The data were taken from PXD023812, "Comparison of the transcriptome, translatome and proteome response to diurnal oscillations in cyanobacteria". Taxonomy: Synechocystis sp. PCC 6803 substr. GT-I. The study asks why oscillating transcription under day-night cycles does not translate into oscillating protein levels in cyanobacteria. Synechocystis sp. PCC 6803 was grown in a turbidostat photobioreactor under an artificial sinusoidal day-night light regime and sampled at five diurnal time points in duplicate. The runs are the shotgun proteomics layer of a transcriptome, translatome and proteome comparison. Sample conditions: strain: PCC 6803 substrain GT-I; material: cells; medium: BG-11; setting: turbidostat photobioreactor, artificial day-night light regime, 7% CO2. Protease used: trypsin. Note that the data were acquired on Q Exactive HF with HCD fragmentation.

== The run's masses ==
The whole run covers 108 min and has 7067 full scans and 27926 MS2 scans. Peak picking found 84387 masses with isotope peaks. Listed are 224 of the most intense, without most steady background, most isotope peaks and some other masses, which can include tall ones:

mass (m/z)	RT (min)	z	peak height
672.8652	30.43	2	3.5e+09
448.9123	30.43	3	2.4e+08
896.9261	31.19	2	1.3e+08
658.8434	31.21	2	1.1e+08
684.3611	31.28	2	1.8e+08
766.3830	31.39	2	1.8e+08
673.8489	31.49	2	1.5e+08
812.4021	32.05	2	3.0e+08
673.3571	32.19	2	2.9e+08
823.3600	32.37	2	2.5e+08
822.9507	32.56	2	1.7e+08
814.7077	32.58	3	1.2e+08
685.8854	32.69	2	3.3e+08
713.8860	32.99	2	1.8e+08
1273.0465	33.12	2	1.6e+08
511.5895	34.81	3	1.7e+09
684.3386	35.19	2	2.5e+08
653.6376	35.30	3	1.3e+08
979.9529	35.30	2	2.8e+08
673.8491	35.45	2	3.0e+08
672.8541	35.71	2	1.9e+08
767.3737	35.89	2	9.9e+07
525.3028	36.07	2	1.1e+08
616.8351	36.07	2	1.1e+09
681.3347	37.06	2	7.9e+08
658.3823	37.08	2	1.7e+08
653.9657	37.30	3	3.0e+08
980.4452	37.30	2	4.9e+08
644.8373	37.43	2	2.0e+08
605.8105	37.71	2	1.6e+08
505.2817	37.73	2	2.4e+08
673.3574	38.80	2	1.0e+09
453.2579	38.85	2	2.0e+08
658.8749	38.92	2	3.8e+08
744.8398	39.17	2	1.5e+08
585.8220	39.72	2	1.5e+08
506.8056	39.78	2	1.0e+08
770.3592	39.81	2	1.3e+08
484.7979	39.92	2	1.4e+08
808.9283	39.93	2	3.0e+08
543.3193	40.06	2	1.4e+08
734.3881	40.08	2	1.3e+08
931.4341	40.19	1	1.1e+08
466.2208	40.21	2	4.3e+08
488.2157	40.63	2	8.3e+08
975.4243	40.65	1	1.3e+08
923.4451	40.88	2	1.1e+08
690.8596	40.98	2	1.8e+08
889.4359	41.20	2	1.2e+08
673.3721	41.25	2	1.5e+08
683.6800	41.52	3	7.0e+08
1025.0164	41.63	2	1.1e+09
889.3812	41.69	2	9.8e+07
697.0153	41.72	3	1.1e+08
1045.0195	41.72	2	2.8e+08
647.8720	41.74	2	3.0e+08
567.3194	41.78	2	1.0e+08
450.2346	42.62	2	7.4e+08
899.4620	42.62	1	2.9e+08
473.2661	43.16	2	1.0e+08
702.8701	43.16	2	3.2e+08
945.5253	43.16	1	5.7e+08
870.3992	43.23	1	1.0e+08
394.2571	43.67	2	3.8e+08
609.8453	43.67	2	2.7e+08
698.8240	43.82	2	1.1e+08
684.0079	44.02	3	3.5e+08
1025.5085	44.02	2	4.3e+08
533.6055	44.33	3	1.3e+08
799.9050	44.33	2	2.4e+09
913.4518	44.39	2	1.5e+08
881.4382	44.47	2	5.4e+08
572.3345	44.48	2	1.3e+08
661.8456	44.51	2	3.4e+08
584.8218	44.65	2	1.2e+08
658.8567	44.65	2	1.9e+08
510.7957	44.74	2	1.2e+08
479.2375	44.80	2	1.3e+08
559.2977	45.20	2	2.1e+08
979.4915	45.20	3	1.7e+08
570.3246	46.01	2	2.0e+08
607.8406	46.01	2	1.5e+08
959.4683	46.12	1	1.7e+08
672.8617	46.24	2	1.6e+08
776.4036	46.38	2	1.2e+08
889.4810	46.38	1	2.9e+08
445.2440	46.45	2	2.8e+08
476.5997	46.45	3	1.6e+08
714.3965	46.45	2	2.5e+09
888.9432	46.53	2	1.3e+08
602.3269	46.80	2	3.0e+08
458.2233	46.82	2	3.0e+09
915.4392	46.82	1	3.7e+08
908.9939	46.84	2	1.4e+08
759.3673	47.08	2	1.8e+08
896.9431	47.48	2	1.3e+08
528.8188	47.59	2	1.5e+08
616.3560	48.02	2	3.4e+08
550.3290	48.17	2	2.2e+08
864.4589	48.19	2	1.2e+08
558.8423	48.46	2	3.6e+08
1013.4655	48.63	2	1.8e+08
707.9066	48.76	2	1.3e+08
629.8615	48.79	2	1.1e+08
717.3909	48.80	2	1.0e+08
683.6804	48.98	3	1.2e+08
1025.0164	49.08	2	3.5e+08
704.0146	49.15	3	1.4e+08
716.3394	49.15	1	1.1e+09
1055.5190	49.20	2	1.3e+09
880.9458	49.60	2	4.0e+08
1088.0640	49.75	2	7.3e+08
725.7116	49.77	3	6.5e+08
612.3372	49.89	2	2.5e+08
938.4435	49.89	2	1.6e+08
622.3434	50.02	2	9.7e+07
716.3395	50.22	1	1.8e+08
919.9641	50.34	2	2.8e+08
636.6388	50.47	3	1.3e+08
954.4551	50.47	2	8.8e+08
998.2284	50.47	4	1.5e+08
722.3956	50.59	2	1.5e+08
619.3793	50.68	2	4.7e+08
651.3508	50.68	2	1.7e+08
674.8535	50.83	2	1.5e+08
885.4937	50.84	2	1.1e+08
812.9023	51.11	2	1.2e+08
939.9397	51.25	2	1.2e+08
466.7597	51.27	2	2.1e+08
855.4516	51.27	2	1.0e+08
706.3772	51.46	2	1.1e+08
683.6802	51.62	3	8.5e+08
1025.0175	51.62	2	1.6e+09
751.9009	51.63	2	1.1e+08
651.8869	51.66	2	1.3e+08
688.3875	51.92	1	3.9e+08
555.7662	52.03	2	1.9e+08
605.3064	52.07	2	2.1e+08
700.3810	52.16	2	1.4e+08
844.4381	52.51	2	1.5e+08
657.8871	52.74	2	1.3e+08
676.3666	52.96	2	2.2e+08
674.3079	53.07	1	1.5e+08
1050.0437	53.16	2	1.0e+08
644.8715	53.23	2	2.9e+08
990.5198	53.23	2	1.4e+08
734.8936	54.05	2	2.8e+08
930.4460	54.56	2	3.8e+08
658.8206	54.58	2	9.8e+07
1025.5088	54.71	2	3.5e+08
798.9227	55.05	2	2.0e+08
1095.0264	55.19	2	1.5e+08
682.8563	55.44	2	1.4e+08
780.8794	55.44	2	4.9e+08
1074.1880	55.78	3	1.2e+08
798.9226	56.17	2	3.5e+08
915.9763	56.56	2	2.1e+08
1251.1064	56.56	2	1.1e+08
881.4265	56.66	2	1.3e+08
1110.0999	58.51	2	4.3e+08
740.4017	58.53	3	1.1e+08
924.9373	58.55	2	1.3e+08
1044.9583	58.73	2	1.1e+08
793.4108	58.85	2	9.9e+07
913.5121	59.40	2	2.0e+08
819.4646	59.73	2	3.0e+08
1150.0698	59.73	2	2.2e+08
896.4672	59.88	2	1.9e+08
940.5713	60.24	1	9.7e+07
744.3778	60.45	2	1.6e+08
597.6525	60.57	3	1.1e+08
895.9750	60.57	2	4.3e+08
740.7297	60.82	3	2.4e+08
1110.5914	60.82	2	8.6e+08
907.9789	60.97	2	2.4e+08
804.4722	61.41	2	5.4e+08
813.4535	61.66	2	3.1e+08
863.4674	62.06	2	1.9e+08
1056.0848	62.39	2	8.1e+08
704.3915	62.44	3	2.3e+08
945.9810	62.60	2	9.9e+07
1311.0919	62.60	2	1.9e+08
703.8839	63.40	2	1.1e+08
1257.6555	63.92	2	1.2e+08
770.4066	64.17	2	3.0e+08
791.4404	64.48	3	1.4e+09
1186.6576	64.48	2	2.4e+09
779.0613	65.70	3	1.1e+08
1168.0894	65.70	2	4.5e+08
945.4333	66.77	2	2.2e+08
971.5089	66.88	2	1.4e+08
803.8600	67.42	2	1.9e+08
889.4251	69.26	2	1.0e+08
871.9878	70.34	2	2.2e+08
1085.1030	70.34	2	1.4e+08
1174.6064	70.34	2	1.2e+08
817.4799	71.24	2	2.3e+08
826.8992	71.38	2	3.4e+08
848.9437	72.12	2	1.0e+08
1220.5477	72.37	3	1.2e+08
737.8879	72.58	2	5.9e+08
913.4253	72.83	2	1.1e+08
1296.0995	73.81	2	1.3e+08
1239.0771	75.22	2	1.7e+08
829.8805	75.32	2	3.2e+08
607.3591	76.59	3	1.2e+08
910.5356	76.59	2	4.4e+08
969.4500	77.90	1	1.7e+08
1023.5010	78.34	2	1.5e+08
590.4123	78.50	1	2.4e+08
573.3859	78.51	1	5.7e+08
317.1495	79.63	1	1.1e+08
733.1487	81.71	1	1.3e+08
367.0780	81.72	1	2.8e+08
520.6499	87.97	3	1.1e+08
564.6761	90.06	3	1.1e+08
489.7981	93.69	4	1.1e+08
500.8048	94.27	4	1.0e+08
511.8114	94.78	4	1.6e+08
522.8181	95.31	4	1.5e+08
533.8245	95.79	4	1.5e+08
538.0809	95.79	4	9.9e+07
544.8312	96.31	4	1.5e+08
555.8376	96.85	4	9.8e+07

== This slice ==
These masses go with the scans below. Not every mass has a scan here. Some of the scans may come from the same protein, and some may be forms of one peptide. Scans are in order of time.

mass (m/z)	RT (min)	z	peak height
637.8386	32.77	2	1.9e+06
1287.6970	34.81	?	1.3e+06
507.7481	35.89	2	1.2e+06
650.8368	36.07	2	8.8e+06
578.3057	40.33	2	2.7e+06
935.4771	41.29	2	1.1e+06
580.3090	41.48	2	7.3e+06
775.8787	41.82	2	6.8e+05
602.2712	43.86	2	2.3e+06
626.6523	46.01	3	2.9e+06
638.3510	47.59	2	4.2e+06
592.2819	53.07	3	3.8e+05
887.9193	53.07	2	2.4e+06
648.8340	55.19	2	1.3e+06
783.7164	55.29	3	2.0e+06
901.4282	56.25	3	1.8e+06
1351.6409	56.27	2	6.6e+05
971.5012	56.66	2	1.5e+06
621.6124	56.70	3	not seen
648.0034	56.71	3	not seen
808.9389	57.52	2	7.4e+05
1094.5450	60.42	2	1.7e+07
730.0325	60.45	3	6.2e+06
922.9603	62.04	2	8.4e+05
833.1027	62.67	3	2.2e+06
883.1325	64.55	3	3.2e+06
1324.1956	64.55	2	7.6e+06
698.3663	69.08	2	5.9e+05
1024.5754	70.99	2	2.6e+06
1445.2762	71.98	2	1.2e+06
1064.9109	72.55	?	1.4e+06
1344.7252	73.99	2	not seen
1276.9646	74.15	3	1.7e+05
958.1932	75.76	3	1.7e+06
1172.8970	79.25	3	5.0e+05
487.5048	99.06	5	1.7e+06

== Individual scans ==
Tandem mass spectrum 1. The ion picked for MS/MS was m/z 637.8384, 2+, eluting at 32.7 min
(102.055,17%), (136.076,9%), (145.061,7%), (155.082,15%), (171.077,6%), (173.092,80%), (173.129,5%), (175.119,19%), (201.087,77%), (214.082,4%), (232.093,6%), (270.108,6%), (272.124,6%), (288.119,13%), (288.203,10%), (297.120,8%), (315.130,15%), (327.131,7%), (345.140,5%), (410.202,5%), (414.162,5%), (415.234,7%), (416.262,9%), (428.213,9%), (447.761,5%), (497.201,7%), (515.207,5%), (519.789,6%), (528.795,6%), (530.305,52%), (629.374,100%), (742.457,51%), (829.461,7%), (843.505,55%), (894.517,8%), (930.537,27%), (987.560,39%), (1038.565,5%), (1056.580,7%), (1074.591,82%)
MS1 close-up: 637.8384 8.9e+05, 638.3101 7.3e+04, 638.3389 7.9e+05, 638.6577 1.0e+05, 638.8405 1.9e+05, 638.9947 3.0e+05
Assigned peaks: 175.12 -> y1, 288.20 -> y2, 416.26 -> y3, 530.31 -> y4, 629.37 -> y5, 742.46 -> y6, 843.51 -> y7, 930.54 -> y8, 987.56 -> y9, 1074.59 -> y10, 201.09 -> b2, 288.12 -> b3, 345.14 -> b4, 1056.58 -> y10-H2O, 528.80 -> y10-H2O^2, 270.11 -> b3-H2O, 327.13 -> b4-H2O, 414.16 -> b5-H2O, 515.21 -> b6-H2O, 173.09 -> a2, 145.06 -> int SG, 214.08 -> int SGS-H2O, 232.09 -> int SGS, 102.06 -> imm E
Candidates, best first:
1) AESGSTIVNQLR (very strong, 99%)

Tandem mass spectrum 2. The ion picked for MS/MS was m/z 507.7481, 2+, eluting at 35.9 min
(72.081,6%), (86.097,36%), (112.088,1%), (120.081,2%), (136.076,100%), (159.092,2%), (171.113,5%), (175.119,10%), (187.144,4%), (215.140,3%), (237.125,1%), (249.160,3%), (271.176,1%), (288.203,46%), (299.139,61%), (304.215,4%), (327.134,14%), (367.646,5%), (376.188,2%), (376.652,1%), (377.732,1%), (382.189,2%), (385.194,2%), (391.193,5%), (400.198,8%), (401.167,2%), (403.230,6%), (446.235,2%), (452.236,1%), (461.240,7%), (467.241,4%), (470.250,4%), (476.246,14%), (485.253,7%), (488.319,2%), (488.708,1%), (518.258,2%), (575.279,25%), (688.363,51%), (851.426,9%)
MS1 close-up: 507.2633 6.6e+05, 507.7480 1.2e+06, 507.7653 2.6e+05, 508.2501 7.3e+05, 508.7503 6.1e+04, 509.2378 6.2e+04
Assigned peaks: 175.12 -> y1, 288.20 -> y2, 403.23 -> y3, 518.26 -> y4, 575.28 -> y5, 688.36 -> y6, 851.43 -> y7, 327.13 -> b2, 271.18 -> y2-NH3, 299.14 -> a2, 171.11 -> int LG, 401.17 -> int LGDD, 86.10 -> imm L/I, 112.09 -> imm R-NH3, 136.08 -> imm Y
Candidates, best first:
1) YYLGDDIR (very strong, 99%)

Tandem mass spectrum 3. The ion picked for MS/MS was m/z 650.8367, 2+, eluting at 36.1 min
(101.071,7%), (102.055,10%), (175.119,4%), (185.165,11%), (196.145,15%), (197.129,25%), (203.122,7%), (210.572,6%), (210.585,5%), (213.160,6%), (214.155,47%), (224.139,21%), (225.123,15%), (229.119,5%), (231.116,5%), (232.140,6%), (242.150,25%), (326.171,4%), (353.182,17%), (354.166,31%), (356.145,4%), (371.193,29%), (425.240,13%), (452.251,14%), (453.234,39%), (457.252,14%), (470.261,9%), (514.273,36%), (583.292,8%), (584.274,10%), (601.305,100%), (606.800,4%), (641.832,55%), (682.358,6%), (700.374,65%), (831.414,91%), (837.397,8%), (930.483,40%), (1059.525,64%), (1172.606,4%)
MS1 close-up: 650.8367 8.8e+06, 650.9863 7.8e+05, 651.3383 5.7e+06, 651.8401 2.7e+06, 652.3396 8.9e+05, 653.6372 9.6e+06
Assigned peaks: 175.12 -> y1, 232.14 -> y2, 457.25 -> y5, 514.27 -> y6, 831.41 -> y9, 930.48 -> y10, 1059.53 -> y11, 1172.61 -> y12, 242.15 -> b2, 371.19 -> b3, 470.26 -> b4, 601.31 -> b5, 700.37 -> b6, 224.14 -> b2-H2O, 225.12 -> b2-NH3, 353.18 -> b3-H2O, 354.17 -> b3-NH3, 452.25 -> b4-H2O, 453.23 -> b4-NH3, 583.29 -> b5-H2O, 584.27 -> b5-NH3, 682.36 -> b6-H2O, 101.07 -> a1, 214.16 -> a2, 641.83 -> parent-H2O^2, 203.12 -> int VM-CO, 229.12 -> int EV, 231.12 -> int VM, 102.06 -> imm E
Candidates, best first:
1) QLEVMVSGPGAGR (very strong, 99%)

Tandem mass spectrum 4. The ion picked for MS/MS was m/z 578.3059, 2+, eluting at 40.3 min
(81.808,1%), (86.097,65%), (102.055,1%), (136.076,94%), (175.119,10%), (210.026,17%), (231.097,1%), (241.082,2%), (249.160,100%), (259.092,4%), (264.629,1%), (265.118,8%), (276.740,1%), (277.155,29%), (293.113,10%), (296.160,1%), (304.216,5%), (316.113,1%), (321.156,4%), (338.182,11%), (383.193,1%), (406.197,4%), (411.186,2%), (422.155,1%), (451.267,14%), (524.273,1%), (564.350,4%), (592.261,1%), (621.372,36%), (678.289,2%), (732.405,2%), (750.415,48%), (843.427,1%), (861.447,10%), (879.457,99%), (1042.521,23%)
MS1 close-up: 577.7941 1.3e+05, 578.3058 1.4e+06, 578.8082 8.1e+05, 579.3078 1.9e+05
Assigned peaks: 175.12 -> y1, 338.18 -> y2, 451.27 -> y3, 564.35 -> y4, 621.37 -> y5, 750.42 -> y6, 879.46 -> y7, 1042.52 -> y8, 277.16 -> b2, 406.20 -> b3, 592.26 -> b5, 321.16 -> y2-NH3, 732.41 -> y6-H2O, 861.45 -> y7-H2O, 249.16 -> a2, 231.10 -> int EE-CO, 241.08 -> int EE-H2O, 259.09 -> int EE, 265.12 -> int YE-CO, 293.11 -> int YE, 316.11 -> int EEG, 422.16 -> int YEE, 86.10 -> imm L/I, 102.06 -> imm E, 136.08 -> imm Y
Candidates, best first:
1) LYEEGLIYR (very strong, 99%)

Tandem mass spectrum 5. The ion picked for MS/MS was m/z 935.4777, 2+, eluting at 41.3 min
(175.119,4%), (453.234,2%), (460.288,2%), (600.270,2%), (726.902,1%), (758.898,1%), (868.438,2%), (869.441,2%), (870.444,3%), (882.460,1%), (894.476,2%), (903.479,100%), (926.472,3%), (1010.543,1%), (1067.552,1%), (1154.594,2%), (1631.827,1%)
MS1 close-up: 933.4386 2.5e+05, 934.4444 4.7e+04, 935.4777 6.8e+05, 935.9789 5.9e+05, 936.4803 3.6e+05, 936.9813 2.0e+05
Assigned peaks: 175.12 -> y1, 460.29 -> y4, 758.90 -> y15^2, 453.23 -> b4, 600.27 -> b5, 1010.54 -> y10-NH3, 1067.55 -> y11-NH3, 1154.59 -> y12-NH3, 726.90 -> y15-CH4SO^2, 903.48 -> parent-CH4SO^2, 926.47 -> parent-H2O^2
Candidates, best first:
1) (pyro)-QLEVM(ox)VSGPGAGRETAIR (strong, 90%)

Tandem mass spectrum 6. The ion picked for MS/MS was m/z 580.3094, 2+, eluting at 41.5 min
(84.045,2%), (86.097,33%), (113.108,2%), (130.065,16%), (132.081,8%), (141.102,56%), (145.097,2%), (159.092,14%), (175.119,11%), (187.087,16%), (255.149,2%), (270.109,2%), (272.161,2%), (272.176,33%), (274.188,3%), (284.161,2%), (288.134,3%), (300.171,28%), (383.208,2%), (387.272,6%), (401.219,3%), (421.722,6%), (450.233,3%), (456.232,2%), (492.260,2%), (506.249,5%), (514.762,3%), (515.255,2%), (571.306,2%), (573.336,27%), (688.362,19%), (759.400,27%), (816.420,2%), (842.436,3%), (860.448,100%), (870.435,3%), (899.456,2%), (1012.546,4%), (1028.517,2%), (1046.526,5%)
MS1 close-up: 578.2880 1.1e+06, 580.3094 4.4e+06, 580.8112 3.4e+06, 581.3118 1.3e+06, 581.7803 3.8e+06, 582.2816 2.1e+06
Assigned peaks: 175.12 -> y1, 274.19 -> y2, 387.27 -> y3, 573.34 -> y5, 688.36 -> y6, 759.40 -> y7, 860.45 -> y8, 1046.53 -> y9, 300.17 -> b2, 401.22 -> b3, 842.44 -> y8-H2O, 421.72 -> y8-H2O^2, 1028.52 -> y9-H2O, 514.76 -> y9-H2O^2, 515.26 -> y9-NH3^2, 383.21 -> b3-H2O, 272.18 -> a2, 571.31 -> parent-H2O^2, 288.13 -> int WT, 84.05 -> imm E-H2O, 86.10 -> imm L/I, 159.09 -> imm W
Candidates, best first:
1) LWTADGELVR (very strong, 99%)

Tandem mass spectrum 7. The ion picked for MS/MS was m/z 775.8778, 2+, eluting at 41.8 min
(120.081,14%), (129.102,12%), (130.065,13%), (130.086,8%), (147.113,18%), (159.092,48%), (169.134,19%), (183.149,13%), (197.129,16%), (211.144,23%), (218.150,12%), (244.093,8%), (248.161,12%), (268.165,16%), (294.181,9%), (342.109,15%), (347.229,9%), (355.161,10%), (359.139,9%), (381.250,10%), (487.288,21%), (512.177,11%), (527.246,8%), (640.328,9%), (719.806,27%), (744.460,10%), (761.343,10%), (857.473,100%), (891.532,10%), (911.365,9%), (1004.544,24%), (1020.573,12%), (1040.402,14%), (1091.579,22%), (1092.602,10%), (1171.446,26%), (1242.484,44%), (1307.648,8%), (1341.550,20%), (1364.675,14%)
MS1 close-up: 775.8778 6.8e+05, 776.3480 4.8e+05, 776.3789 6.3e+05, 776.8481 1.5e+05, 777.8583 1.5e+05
Assigned peaks: 147.11 -> y1, 218.15 -> y2, 857.47 -> y8, 1004.54 -> y9, 1091.58 -> y10, 1307.65 -> y12, 1364.68 -> y13, 359.14 -> b3, 129.10 -> y1-H2O, 130.09 -> y1-NH3, 355.16 -> int PQE, 527.25 -> int PQETA, 640.33 -> int PQETAI, 120.08 -> imm F, 159.09 -> imm W
Candidates, best first:
1) WGDTSFPQETAIAK (very strong, 99%)
Likely co-fragmented peptide: VDDQAEFGQVIVTK (2+, m/z 774.90): 248.16 -> y2, 347.23 -> y3, 744.46 -> y7, 891.53 -> y8, 1020.57 -> y9

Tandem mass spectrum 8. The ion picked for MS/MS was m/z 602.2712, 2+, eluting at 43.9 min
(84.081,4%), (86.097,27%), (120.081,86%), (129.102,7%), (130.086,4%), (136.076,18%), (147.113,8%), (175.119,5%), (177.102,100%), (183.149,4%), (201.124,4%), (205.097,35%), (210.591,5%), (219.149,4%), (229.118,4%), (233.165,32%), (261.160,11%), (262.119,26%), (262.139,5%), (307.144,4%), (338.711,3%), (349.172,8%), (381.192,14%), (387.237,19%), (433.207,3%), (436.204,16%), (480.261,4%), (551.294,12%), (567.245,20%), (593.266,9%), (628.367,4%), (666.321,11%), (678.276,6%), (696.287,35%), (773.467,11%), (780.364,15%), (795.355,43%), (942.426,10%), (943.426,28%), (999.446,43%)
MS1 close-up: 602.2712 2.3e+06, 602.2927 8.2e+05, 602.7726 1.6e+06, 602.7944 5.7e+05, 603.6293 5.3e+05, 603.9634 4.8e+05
Assigned peaks: 147.11 -> y1, 262.14 -> y2, 349.17 -> y3, 436.20 -> y4, 567.25 -> y5, 696.29 -> y6, 795.36 -> y7, 942.43 -> y8, 999.45 -> y9, 205.10 -> b2, 262.12 -> b3, 129.10 -> y1-H2O, 130.09 -> y1-NH3, 678.28 -> y6-H2O, 177.10 -> a2, 593.27 -> parent-H2O^2, 201.12 -> int VE-CO, 229.12 -> int VE, 433.21 -> int GFVE, 84.08 -> imm K-NH3, 120.08 -> imm F
Candidates, best first:
1) GFGFVEMSSDK (very strong, 99%)

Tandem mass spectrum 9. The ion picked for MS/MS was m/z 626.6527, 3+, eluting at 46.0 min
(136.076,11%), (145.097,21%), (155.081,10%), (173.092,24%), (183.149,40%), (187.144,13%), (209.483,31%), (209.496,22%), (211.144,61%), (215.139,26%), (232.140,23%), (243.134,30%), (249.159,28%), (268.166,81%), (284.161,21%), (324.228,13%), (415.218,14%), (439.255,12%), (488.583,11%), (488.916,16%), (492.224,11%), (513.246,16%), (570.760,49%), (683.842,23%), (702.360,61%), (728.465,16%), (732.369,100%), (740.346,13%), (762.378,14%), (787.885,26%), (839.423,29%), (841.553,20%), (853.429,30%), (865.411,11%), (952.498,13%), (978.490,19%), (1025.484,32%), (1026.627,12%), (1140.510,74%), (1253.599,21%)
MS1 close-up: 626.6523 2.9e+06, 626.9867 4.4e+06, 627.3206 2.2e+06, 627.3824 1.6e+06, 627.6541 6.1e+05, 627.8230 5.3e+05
Assigned peaks: 232.14 -> y2, 492.22 -> y4, 702.36 -> y6, 839.42 -> y7, 1025.48 -> y9, 513.25 -> y9^2, 1140.51 -> y10, 570.76 -> y10^2, 1253.60 -> y11, 683.84 -> y12^2, 732.37 -> y13^2, 853.43 -> y15^2, 173.09 -> b2, 415.22 -> b4, 787.89 -> y14-H2O^2, 155.08 -> b2-H2O, 268.17 -> b3-H2O, 145.10 -> a2, 183.15 -> int PL-CO, 187.14 -> int TL-CO, 211.14 -> int PL, 215.14 -> int TL, 243.13 -> int LE, 324.23 -> int PLL, 439.26 -> int PLLN(deam)
Candidates, best first:
1) ATLEPLLN(deam)GEHPLMEGR (very strong, 99%)

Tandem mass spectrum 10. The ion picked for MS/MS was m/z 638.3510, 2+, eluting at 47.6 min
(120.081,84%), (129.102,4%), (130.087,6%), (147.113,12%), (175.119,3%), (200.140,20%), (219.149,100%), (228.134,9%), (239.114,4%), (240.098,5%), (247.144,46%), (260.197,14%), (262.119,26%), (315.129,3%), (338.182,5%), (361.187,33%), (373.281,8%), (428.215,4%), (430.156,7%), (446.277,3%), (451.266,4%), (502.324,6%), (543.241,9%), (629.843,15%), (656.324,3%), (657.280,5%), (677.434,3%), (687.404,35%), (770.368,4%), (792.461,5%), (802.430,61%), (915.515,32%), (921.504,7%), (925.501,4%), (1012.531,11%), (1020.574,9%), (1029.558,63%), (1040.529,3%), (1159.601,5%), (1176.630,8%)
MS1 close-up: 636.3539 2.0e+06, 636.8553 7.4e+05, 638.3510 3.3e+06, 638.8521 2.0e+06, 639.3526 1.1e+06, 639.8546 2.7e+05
Assigned peaks: 147.11 -> y1, 260.20 -> y2, 373.28 -> y3, 502.32 -> y4, 687.40 -> y6, 802.43 -> y7, 915.52 -> y8, 1029.56 -> y9, 1176.63 -> y10, 247.14 -> b2, 361.19 -> b3, 129.10 -> y1-H2O, 130.09 -> y1-NH3, 1012.53 -> y9-NH3, 1159.60 -> y10-NH3, 219.15 -> a2, 629.84 -> parent-NH3^2, 200.14 -> int NL-CO, 228.13 -> int NL, 262.12 -> int FN, 315.13 -> int GQE, 428.22 -> int GQEI, 430.16 -> int DGQE, 120.08 -> imm F
Candidates, best first:
1) VFNLDGQEILK (very strong, 99%)

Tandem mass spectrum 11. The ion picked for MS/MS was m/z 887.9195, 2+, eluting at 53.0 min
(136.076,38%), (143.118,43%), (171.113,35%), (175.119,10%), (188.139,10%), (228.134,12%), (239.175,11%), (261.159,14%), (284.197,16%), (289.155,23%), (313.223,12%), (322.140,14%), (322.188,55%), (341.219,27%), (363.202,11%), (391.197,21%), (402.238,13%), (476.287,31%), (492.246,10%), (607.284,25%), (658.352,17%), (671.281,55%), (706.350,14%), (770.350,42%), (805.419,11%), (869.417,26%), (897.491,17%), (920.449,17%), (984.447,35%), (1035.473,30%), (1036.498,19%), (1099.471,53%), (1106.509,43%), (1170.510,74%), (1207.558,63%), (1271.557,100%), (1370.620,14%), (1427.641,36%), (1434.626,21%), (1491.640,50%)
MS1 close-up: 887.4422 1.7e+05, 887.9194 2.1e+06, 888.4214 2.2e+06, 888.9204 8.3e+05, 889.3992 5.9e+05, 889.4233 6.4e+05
Assigned peaks: 175.12 -> y1, 322.19 -> y2, 671.28 -> y5, 770.35 -> y6, 869.42 -> y7, 984.45 -> y8, 1099.47 -> y9, 1170.51 -> y10, 1271.56 -> y11, 1434.63 -> y12, 1491.64 -> y13, 171.11 -> b2, 284.20 -> b3, 341.22 -> b4, 607.28 -> y5-CH4SO, 706.35 -> y6-CH4SO, 805.42 -> y7-CH4SO, 920.45 -> y8-CH4SO, 1035.47 -> y9-CH4SO, 1106.51 -> y10-CH4SO, 1207.56 -> y11-CH4SO, 1370.62 -> y12-CH4SO, 1427.64 -> y13-CH4SO, 658.35 -> b7-H2O, 143.12 -> a2, 313.22 -> a4, 322.14 -> int GYT, 136.08 -> imm Y
Candidates, best first:
1) GILGYTADDVVSM(ox)DFR (very strong, 99%)

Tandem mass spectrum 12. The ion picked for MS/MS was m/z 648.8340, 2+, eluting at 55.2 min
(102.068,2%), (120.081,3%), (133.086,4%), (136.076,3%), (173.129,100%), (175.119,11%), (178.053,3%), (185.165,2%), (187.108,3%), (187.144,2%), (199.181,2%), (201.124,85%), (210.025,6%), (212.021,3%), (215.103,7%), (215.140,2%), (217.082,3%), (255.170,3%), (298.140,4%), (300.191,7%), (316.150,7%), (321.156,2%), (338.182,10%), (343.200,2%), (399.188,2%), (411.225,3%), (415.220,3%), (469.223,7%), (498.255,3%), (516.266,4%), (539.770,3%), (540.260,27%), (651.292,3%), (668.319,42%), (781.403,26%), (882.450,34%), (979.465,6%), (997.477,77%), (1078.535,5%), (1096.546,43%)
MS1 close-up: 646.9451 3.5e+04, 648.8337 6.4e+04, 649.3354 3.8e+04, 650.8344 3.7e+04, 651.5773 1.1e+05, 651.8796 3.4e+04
Assigned peaks: 175.12 -> y1, 338.18 -> y2, 469.22 -> y3, 540.26 -> y4, 668.32 -> y5, 781.40 -> y6, 882.45 -> y7, 997.48 -> y8, 1096.55 -> y9, 201.12 -> b2, 300.19 -> b3, 415.22 -> b4, 516.27 -> b5, 321.16 -> y2-NH3, 651.29 -> y5-NH3, 979.47 -> y8-H2O, 1078.54 -> y9-H2O, 539.77 -> y9-H2O^2, 498.26 -> b5-H2O, 173.13 -> a2, 187.11 -> int VD-CO, 187.14 -> int TL-CO, 215.10 -> int VD, 215.14 -> int TL, 217.08 -> int DT, 298.14 -> int VDT-H2O, 316.15 -> int VDT, 343.20 -> int TLQ, 136.08 -> imm Y
Candidates, best first:
1) SLVDTLQAMYR (very strong, 99%)

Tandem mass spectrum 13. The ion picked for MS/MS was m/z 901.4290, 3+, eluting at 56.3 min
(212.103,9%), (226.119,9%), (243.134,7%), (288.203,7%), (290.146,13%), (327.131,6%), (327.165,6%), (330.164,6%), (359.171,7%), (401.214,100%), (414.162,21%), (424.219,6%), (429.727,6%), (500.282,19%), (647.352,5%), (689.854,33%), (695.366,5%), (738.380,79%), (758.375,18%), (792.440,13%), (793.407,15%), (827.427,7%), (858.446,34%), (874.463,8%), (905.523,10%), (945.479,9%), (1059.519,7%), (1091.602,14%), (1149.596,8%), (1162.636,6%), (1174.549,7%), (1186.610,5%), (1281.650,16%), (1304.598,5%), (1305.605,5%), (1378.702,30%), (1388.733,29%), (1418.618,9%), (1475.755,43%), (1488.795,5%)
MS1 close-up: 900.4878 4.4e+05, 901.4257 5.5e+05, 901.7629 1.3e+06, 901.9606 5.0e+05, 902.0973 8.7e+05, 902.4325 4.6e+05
Assigned peaks: 401.21 -> y3, 500.28 -> y4, 647.35 -> y5, 858.45 -> y7, 429.73 -> y7^2, 945.48 -> y8, 1059.52 -> y9, 1174.55 -> y10, 1418.62 -> y12, 243.13 -> b2, 330.16 -> b3, 827.43 -> b8, 738.38 -> b7-H2O, 212.10 -> int PN, 359.17 -> int PNF, 414.16 -> int DNSP
Candidates, best first:
1) IESLAQNALAC(cam)LDEDNSPNFVPER (strong, 90%)

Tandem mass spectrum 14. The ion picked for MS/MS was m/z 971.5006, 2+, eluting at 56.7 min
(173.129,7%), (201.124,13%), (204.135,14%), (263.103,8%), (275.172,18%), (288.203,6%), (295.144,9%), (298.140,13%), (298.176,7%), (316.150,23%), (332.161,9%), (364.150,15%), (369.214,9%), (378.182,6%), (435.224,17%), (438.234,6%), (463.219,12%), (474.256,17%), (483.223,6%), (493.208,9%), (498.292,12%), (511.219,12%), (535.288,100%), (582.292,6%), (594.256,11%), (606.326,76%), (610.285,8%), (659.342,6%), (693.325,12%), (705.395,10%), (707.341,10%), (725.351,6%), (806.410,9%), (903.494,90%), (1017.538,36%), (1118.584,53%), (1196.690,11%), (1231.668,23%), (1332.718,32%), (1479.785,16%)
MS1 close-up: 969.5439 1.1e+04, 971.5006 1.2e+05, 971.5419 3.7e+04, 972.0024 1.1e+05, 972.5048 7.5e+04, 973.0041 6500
Assigned peaks: 204.14 -> y2, 275.17 -> y3, 438.23 -> y4, 535.29 -> y5, 606.33 -> y6, 705.40 -> y7, 903.49 -> y9, 1017.54 -> y10, 1118.58 -> y11, 1231.67 -> y12, 1332.72 -> y13, 1479.79 -> y14, 201.12 -> b2, 316.15 -> b3, 463.22 -> b4, 610.29 -> b5, 298.14 -> b3-H2O, 693.33 -> b6-H2O, 806.41 -> b7-H2O, 173.13 -> a2, 435.22 -> a4, 582.29 -> a5, 263.10 -> int DF, 295.14 -> int FF, 298.18 -> int PTV, 332.16 -> int APY, 364.15 -> int TDF, 369.21 -> int PTVA, 511.22 -> int TDFF
Candidates, best first:
1) VTDFFTLTNPTVAPYAGK (very strong, 99%)

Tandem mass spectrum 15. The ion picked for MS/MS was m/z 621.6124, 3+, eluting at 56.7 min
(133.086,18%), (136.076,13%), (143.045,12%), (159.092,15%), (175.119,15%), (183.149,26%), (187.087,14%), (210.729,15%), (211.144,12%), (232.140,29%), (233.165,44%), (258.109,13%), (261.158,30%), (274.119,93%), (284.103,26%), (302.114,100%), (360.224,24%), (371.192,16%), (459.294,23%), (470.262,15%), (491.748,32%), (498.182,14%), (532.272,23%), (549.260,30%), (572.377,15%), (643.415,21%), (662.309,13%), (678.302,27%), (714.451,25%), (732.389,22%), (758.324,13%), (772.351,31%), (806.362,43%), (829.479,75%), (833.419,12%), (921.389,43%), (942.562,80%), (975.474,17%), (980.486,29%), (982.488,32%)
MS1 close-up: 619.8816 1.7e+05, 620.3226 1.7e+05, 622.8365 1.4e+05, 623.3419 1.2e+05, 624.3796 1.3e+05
Assigned peaks: 175.12 -> y1, 232.14 -> y2, 549.26 -> y4, 678.30 -> y5, 806.36 -> y7, 921.39 -> y8, 758.32 -> b7, 498.18 -> b5-H2O, 159.09 -> imm W
Candidates, best first:
1) EEDAAIEALDGAEWMGR (strong, 90%)

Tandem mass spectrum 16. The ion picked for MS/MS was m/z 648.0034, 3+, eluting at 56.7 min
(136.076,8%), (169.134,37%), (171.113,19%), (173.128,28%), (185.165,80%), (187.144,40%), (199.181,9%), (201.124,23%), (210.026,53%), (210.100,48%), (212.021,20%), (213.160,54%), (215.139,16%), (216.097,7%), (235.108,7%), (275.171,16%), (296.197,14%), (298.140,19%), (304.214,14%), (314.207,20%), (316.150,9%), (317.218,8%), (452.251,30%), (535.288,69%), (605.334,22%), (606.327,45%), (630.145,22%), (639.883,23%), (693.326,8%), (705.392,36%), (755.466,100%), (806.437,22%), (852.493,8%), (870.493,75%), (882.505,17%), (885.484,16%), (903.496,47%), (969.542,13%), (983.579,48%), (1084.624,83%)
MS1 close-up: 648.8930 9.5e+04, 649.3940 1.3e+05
Same neutral mass as scan 14, at another charge and at about the same time. Shared peaks include that scan's b2, b3, y3, y5, y6, y7 and y9.
Assigned peaks: 275.17 -> y3, 535.29 -> y5, 606.33 -> y6, 705.39 -> y7, 806.44 -> y8, 903.50 -> y9, 452.25 -> y9^2, 201.12 -> b2, 316.15 -> b3, 885.48 -> y9-H2O, 298.14 -> b3-H2O, 693.33 -> b6-H2O, 173.13 -> a2, 136.08 -> imm Y
Candidates, best first:
1) VTDFFTLTNPTVAPYAGK (strong, 90%)
Likely co-fragmented peptide: VLTIDPDLIGIK (2+, m/z 648.89): 213.16 -> b2, 314.21 -> b3, 317.22 -> y3, 755.47 -> y7, 870.49 -> y8, 983.58 -> y9, 1084.62 -> y10

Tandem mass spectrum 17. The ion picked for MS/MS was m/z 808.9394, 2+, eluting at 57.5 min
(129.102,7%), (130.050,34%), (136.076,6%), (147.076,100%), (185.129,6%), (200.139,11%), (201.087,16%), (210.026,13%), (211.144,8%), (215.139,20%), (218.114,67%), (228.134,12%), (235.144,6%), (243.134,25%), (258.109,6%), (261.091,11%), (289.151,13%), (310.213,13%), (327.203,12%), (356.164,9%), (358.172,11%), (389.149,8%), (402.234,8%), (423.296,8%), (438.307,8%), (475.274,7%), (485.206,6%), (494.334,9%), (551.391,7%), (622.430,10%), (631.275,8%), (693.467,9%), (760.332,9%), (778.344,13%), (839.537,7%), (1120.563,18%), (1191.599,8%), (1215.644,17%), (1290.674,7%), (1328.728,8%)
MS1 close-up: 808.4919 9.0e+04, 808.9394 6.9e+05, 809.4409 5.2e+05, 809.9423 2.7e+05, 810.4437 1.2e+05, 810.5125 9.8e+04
Assigned peaks: 147.08 -> y1, 218.11 -> y2, 289.15 -> y3, 402.23 -> y4, 839.54 -> y8, 243.13 -> b2, 631.28 -> b5, 778.34 -> b6, 1215.64 -> b10, 1328.73 -> b11, 130.05 -> y1-NH3, 201.09 -> y2-NH3, 356.16 -> b3-H2O, 485.21 -> b4-H2O, 760.33 -> b6-H2O, 215.14 -> a2, 185.13 -> int LA, 211.14 -> int PL, 258.11 -> int EQ, 261.09 -> int ME, 310.21 -> int PLV, 389.15 -> int MEQ, 423.30 -> int PLVL, 438.31 -> int KPLV, 494.33 -> int PLVLA
Candidates, best first:
1) ELMEQFKPLVLAAQ (very strong, 99%)

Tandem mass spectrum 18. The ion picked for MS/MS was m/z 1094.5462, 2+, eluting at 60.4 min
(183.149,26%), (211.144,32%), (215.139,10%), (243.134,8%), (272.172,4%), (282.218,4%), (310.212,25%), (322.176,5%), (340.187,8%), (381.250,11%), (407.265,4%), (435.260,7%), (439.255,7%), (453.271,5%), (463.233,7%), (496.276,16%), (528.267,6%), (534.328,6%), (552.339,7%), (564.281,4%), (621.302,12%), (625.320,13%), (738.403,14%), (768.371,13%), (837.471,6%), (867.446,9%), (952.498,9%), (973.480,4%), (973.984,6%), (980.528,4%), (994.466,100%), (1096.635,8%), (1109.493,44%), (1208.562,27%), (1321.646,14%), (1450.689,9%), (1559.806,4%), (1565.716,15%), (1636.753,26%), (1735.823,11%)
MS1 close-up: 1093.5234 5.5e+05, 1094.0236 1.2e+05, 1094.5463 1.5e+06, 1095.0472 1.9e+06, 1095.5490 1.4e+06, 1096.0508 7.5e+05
Assigned peaks: 463.23 -> y4, 564.28 -> y5, 621.30 -> y6, 768.37 -> y7, 994.47 -> y9, 1109.49 -> y10, 1208.56 -> y11, 1321.65 -> y12, 1450.69 -> y13, 1565.72 -> y14, 1636.75 -> y15, 1735.82 -> y16, 973.48 -> y18^2, 243.13 -> b2, 340.19 -> b3, 453.27 -> b4, 552.34 -> b5, 738.40 -> b7, 867.45 -> b8, 980.53 -> b9, 322.18 -> b3-H2O, 435.26 -> b4-H2O, 534.33 -> b5-H2O, 215.14 -> a2, 183.15 -> int IP-CO, 211.14 -> int IP, 310.21 -> int PIV, 381.25 -> int PIVA, 496.28 -> int PIVAD, 625.32 -> int PIVADE, 973.98 -> y18^2+i
Candidates, best first:
1) EIPIVADELVDPEFGTGC(cam)VK (very strong, 99%)

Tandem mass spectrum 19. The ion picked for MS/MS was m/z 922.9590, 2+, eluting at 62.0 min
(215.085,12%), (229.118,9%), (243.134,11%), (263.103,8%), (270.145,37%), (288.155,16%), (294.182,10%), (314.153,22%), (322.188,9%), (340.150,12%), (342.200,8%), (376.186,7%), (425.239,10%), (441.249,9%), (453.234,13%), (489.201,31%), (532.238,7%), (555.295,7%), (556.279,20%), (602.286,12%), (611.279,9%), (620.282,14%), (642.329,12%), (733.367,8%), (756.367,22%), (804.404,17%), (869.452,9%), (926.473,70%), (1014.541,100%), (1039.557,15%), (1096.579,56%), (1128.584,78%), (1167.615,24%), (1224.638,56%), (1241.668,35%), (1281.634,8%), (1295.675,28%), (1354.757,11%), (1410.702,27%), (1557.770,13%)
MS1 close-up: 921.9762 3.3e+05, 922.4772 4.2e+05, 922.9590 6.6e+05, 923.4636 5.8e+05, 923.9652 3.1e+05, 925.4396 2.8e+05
Assigned peaks: 294.18 -> y2, 441.25 -> y3, 555.30 -> y4, 642.33 -> y5, 756.37 -> y6, 869.45 -> y7, 926.47 -> y8, 1039.56 -> y9, 1096.58 -> y10, 1167.62 -> y11, 1224.64 -> y12, 1295.68 -> y13, 1410.70 -> y14, 1557.77 -> y15, 288.16 -> b3, 270.15 -> b3-H2O, 532.24 -> b5-H2O, 263.10 -> int FD, 376.19 -> int IFD
Candidates, best first:
1) SSIFDAGAGIGLNSNFFK (very strong, 99%)

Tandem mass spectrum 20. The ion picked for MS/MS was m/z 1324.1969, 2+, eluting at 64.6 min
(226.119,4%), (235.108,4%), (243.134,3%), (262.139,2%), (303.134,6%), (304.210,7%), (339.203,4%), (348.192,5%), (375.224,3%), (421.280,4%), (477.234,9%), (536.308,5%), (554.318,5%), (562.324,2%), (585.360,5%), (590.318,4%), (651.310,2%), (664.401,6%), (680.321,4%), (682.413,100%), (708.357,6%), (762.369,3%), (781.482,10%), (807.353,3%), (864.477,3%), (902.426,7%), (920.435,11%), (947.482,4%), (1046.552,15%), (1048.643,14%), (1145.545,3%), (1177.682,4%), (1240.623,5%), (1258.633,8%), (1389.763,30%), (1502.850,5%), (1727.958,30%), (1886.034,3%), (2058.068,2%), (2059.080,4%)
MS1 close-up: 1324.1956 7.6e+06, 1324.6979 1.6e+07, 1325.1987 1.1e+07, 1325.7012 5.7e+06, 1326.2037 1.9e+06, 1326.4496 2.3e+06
Assigned peaks: 262.14 -> y2, 375.22 -> y3, 585.36 -> y5, 682.41 -> y6, 781.48 -> y7, 1048.64 -> y10, 1177.68 -> y11, 1389.76 -> y13, 1502.85 -> y14, 1727.96 -> y16, 864.48 -> y16^2, 1886.03 -> y18, 2058.07 -> y20, 235.11 -> b2, 348.19 -> b3, 477.23 -> b4, 590.32 -> b5, 762.37 -> b7, 920.44 -> b9, 1145.55 -> b11, 1258.63 -> b12, 664.40 -> y6-H2O, 902.43 -> b9-H2O, 1240.62 -> b12-H2O, 562.32 -> a5, 226.12 -> int PQ, 243.13 -> int IE, 339.20 -> int PQL, 421.28 -> int PPLL, 536.31 -> int PPLLD, 680.32 -> int PQLPDE, 2059.08 -> y20+i
Candidates, best first:
1) AYIELGDGTPQLPDEPGIVPPLLDK (very strong, 99%)

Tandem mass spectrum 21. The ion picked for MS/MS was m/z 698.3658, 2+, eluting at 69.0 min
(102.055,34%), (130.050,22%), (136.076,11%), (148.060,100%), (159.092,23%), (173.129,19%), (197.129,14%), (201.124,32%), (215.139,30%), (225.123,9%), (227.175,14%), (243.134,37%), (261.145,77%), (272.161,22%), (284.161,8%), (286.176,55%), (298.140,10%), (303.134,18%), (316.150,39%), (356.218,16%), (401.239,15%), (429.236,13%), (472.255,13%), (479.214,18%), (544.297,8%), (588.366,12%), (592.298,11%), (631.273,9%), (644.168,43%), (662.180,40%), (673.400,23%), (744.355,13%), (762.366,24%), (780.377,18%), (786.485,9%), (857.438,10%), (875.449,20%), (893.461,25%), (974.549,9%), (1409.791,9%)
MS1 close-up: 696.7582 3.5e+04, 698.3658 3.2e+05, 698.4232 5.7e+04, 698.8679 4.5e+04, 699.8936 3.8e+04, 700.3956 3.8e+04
Assigned peaks: 148.06 -> y1, 261.15 -> y2, 201.12 -> b2, 316.15 -> b3, 429.24 -> b4, 592.30 -> b5, 780.38 -> b7, 893.46 -> b8, 130.05 -> y1-H2O, 243.13 -> y2-H2O, 298.14 -> b3-H2O, 762.37 -> b7-H2O, 875.45 -> b8-H2O, 173.13 -> a2, 401.24 -> a4, 197.13 -> int TL-H2O, 215.14 -> int TL, 227.18 -> int LI, 356.22 -> int LIE, 479.21 -> int SDIY, 102.06 -> imm E, 136.08 -> imm Y
Candidates, best first:
1) ISDIYSTLIEIE (very strong, 99%)

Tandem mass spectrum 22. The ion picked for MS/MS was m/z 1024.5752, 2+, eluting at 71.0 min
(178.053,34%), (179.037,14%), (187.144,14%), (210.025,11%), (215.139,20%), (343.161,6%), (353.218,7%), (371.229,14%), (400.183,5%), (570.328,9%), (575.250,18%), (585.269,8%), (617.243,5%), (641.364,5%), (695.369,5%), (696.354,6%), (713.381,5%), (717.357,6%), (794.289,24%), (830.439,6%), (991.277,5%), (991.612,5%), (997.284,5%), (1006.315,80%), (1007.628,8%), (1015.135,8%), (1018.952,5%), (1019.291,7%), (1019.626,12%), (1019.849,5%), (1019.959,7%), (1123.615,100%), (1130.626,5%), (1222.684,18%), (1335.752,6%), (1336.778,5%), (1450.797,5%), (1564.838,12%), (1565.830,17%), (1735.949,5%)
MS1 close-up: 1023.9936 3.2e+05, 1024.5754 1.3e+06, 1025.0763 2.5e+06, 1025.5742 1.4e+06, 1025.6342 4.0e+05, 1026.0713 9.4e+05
Assigned peaks: 570.33 -> y4, 641.36 -> y5, 1123.62 -> y10, 1222.68 -> y11, 1450.80 -> y13, 1564.84 -> y14, 215.14 -> b2, 371.23 -> b4, 713.38 -> b7, 353.22 -> b4-H2O, 695.37 -> b7-H2O, 696.35 -> b7-NH3, 187.14 -> a2, 343.16 -> int IND, 400.18 -> int GIND, 1565.83 -> y14+i
Candidates, best first:
1) TLVGINDLVPASNLAYLFK (very strong, 99%)

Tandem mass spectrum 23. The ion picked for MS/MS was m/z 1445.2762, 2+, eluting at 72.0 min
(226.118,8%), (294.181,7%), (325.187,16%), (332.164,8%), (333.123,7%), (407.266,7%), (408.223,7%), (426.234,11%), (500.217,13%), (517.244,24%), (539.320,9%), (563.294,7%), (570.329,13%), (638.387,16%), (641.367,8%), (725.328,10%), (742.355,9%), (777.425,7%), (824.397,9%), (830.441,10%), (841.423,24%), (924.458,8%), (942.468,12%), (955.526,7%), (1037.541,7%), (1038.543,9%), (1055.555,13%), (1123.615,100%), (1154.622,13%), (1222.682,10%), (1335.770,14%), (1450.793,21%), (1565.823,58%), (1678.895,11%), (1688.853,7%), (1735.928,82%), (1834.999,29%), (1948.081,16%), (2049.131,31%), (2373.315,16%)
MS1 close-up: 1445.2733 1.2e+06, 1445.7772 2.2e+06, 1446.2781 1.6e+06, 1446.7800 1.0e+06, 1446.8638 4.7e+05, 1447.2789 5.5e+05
Relative to scan 22, this peptide measures about 841.40 Da heavier. Shared peaks include scan 22's y4, y5, y10, y11 and y13.
Assigned peaks: 294.18 -> y2, 407.27 -> y3, 570.33 -> y4, 641.37 -> y5, 955.53 -> y8, 1123.62 -> y10, 1222.68 -> y11, 1335.77 -> y12, 1450.79 -> y13, 1565.82 -> y14, 1678.90 -> y15, 1735.93 -> y16, 1835.00 -> y17, 1948.08 -> y18, 2049.13 -> y19, 2373.32 -> y22, 332.16 -> b3, 517.24 -> b5, 742.36 -> b7, 841.42 -> b8, 942.47 -> b9, 1055.56 -> b10, 1154.62 -> b11, 500.22 -> b5-NH3, 725.33 -> b7-NH3, 777.43 -> b8-CH4SO, 824.40 -> b8-NH3, 924.46 -> b9-H2O, 1037.54 -> b10-H2O, 226.12 -> int PQ, 325.19 -> int PQV, 333.12 -> int M(ox)AN, 426.23 -> int PQVT, 539.32 -> int PQVTL, 638.39 -> int PQVTLV, 1038.54 -> b10-H2O+i
Candidates, best first:
1) IAM(ox)ANPQVTLVGIN(deam)DLVPASNLAYLFK (very strong, 99%)

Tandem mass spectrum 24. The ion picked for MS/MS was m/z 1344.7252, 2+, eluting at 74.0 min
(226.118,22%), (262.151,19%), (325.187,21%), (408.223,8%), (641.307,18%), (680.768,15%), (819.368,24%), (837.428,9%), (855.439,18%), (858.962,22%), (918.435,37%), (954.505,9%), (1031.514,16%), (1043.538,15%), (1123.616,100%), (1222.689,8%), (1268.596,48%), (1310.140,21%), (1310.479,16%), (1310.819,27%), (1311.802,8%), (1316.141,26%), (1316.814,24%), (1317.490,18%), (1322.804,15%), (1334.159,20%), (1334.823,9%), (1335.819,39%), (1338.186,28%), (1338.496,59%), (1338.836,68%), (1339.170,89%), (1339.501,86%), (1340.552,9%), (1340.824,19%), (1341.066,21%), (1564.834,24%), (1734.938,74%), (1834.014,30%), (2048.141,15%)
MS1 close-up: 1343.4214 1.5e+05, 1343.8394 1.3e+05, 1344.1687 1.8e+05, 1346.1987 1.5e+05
Against scan 22, the neutral mass is about 640.30 Da heavier. Recurring here: scan 22's y10, y11 and y14. Moved by the same mass: that scan's b2 to 855.44 (b8 here).
Assigned peaks: 1123.62 -> y10, 1222.69 -> y11, 1564.83 -> y14, 1734.94 -> y16, 1834.01 -> y17, 2048.14 -> y19, 641.31 -> b6, 855.44 -> b8, 954.51 -> b9, 858.96 -> y16-H2O^2, 837.43 -> b8-H2O, 325.19 -> int PQV
Candidates, best first:
1) MANPQVTLVGINDLVPASNLAYLFK (strong, 90%)

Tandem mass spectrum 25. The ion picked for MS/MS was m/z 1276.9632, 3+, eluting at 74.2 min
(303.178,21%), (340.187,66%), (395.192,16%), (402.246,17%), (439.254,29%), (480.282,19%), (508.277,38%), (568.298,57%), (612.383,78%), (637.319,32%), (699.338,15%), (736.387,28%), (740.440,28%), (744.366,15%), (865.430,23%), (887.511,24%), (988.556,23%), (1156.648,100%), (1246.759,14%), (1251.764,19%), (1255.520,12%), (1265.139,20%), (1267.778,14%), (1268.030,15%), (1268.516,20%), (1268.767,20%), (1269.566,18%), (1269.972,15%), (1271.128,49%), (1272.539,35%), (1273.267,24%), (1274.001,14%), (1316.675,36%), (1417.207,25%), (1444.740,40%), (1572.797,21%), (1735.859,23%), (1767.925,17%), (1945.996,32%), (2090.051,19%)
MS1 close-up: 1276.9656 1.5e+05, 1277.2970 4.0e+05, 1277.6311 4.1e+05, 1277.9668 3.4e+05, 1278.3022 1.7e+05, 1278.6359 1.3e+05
Assigned peaks: 303.18 -> y2, 402.25 -> y3, 612.38 -> y5, 740.44 -> y6, 887.51 -> y7, 988.56 -> y8, 1156.65 -> y10, 1316.68 -> y11, 1444.74 -> y13, 1572.80 -> y14, 1735.86 -> y15, 1946.00 -> y17, 2090.05 -> y19, 1417.21 -> y27^2, 395.19 -> b4, 508.28 -> b5, 637.32 -> b6, 736.39 -> b7, 865.43 -> b8, 480.28 -> a5, 340.19 -> int PIE, 439.25 -> int VPIE, 568.30 -> int PIEVE, 699.34 -> int PIEVEM
Candidates, best first:
1) (pyro)-QSVPIEVEMPTGGFGNIGSPIYQGAC(cam)PATFQPIVQR (very strong, 99%)

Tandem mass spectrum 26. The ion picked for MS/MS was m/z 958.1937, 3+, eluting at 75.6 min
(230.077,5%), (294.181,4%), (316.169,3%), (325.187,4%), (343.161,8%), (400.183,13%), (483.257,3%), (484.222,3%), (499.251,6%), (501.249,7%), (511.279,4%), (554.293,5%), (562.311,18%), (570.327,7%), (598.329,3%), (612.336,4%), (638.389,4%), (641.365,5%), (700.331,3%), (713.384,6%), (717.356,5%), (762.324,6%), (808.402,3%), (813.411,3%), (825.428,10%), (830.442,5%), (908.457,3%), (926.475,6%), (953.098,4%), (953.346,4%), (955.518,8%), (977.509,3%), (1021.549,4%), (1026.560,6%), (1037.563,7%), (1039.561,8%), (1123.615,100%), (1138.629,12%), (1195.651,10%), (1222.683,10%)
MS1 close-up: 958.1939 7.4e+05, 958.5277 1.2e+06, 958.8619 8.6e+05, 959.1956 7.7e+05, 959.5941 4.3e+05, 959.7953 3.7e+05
Relative to scan 24, this peptide measures about 184.12 Da heavier. The peaks in common include scan 24's y10 and y11. Moved by the same mass: scan 24's b6 to 825.43 (b8 here), b8 to 1039.56 (b10 here), b9 to 1138.63 (b11 here).
Assigned peaks: 294.18 -> y2, 570.33 -> y4, 641.37 -> y5, 955.52 -> y8, 1026.56 -> y9, 1123.62 -> y10, 562.31 -> y10^2, 1222.68 -> y11, 316.17 -> b3, 501.25 -> b5, 825.43 -> b8, 926.48 -> b9, 1039.56 -> b10, 1138.63 -> b11, 1195.65 -> b12, 484.22 -> b5-NH3, 808.40 -> b8-NH3, 908.46 -> b9-H2O, 1021.55 -> b10-H2O, 230.08 -> int ND, 325.19 -> int PQV, 343.16 -> int IND, 400.18 -> int GIND, 483.26 -> int PASNL, 554.29 -> int PASNLA, 638.39 -> int PQVTLV
Candidates, best first:
1) IAMANPQVTLVGINDLVPASNLAYLFK (very strong, 99%)

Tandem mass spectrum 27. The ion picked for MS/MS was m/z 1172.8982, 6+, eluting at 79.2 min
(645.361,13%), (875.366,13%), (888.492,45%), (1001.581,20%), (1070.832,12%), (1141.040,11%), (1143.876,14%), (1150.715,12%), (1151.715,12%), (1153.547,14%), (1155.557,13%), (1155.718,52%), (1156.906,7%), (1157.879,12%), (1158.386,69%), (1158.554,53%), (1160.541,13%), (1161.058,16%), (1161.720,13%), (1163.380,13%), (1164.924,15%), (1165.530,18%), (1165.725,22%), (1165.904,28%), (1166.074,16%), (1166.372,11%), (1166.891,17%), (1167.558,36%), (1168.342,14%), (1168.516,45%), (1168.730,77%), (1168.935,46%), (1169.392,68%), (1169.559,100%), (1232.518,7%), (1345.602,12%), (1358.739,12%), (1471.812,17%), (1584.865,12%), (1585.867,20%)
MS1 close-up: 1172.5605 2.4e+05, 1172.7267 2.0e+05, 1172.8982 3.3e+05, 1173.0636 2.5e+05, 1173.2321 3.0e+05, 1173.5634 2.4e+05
Assigned peaks: none made
Candidates, best first: no confident match
Several fragments fit a peptide of similar m/z: SDAETEEILDEILPEAFAVVR (2+, m/z 1173.59): 875.37 -> b8, 888.49 -> y8, 1001.58 -> y9, 1232.52 -> b11, 1345.60 -> b12, 1358.74 -> y12, 1471.81 -> y13

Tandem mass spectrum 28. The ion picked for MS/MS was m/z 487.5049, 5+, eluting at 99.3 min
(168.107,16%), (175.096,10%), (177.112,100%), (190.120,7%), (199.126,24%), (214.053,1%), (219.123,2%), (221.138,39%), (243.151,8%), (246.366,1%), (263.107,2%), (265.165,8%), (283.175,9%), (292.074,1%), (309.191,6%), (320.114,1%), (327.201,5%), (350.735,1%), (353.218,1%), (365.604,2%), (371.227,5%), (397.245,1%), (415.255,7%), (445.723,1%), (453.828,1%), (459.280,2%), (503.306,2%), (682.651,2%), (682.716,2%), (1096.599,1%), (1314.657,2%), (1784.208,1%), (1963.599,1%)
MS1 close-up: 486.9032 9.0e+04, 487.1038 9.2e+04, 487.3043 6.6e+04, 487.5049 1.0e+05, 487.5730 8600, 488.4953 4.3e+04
Assigned peaks: none made
Candidates, best first: unassigned

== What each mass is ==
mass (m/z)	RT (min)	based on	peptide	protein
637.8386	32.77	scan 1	AESGSTIVNQLR	valS
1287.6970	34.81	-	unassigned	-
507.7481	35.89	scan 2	YYLGDDIR	Slr1063 protein (P72899)
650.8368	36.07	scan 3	QLEVMVSGPGAGR	rpsK
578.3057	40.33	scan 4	LYEEGLIYR	valS
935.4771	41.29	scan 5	(pyro)-QLEVM(ox)VSGPGAGRETAIR	rpsK
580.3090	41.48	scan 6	LWTADGELVR	slr1410
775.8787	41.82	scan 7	WGDTSFPQETAIAK	Sll0147 protein (P74454)
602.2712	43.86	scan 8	GFGFVEMSSDK	RNA-binding protein (P73557)
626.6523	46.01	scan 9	ATLEPLLN(deam)GEHPLMEGR	hoxY
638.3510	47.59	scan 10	VFNLDGQEILK	slr1410
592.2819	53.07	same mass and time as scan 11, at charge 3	GILGYTADDVVSM(ox)DFR	gap1
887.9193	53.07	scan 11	GILGYTADDVVSM(ox)DFR	gap1
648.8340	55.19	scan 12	SLVDTLQAMYR	dacB
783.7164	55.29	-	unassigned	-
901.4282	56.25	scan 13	IESLAQNALAC(cam)LDEDNSPNFVPER	valS
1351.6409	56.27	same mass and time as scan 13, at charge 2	IESLAQNALAC(cam)LDEDNSPNFVPER	valS
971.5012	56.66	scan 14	VTDFFTLTNPTVAPYAGK	slr0427
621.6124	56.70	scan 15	EEDAAIEALDGAEWMGR	RNA-binding protein (P73557)
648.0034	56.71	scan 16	VTDFFTLTNPTVAPYAGK	slr0427
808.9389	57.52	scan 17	ELMEQFKPLVLAAQ	Monophosphatase (P74542)
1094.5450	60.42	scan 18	EIPIVADELVDPEFGTGC(cam)VK	valS
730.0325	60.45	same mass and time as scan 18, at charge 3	EIPIVADELVDPEFGTGC(cam)VK	valS
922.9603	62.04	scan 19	SSIFDAGAGIGLNSNFFK	gap1
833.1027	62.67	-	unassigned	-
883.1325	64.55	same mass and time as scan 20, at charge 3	AYIELGDGTPQLPDEPGIVPPLLDK	hoxY
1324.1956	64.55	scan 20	AYIELGDGTPQLPDEPGIVPPLLDK	hoxY
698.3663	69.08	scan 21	ISDIYSTLIEIE	Slr1063 protein (P72899)
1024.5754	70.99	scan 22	TLVGINDLVPASNLAYLFK	gap1
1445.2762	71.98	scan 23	IAM(ox)ANPQVTLVGIN(deam)DLVPASNLAYLFK	gap1
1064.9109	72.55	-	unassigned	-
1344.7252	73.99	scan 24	MANPQVTLVGINDLVPASNLAYLFK	gap1
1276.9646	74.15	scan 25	(pyro)-QSVPIEVEMPTGGFGNIGSPIYQGAC(cam)PATFQPIVQR	dacB
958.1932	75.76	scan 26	IAMANPQVTLVGINDLVPASNLAYLFK	gap1
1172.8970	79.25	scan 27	unassigned	-
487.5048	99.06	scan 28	unassigned	-

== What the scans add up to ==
- Scans 1, 4, 13 and 18: 4 peptides of Valine--tRNA ligase (valS, Q55522). These scans cover residues 122-133, 163-171, 255-274 and 365-388 of its 910 residues.
- Scans 2 and 21: 2 peptides of Slr1063 protein (slr1063, P72899). These scans cover residues 127-134 and 678-689 of its 689 residues.
- Scans 3 and 5: 2 peptides of Small ribosomal subunit protein uS11 (rpsK, P73298). These scans cover residues 82-99 of its 130 residues.
- Scans 6 and 10: 2 peptides of Uncharacterized WD repeat-containing protein slr1410 (slr1410, P73595). These scans cover residues 84-93 and 248-258 of its 334 residues.
- Scans 8 and 15: 2 peptides of RNA-binding protein (ssr1480, P73557). These scans cover residues 43-70 of its 83 residues.
- Scans 9 and 20: 2 peptides of Hydrogenase small subunit (hoxY, P74021). These scans cover residues 110-134 and 160-176 of its 182 residues.
- Scans 11, 19, 22, 23, 24 and 26: 5 peptides of Glyceraldehyde-3-phosphate dehydrogenase 1 (gap1, P49433). These scans cover residues 19-45, 273-288 and 293-310 of its 339 residues.
- Scans 12 and 25: 2 peptides of D-alanyl-D-alanine carboxypeptidase (dacB, P74032). These scans cover residues 55-90 and 212-222 of its 314 residues.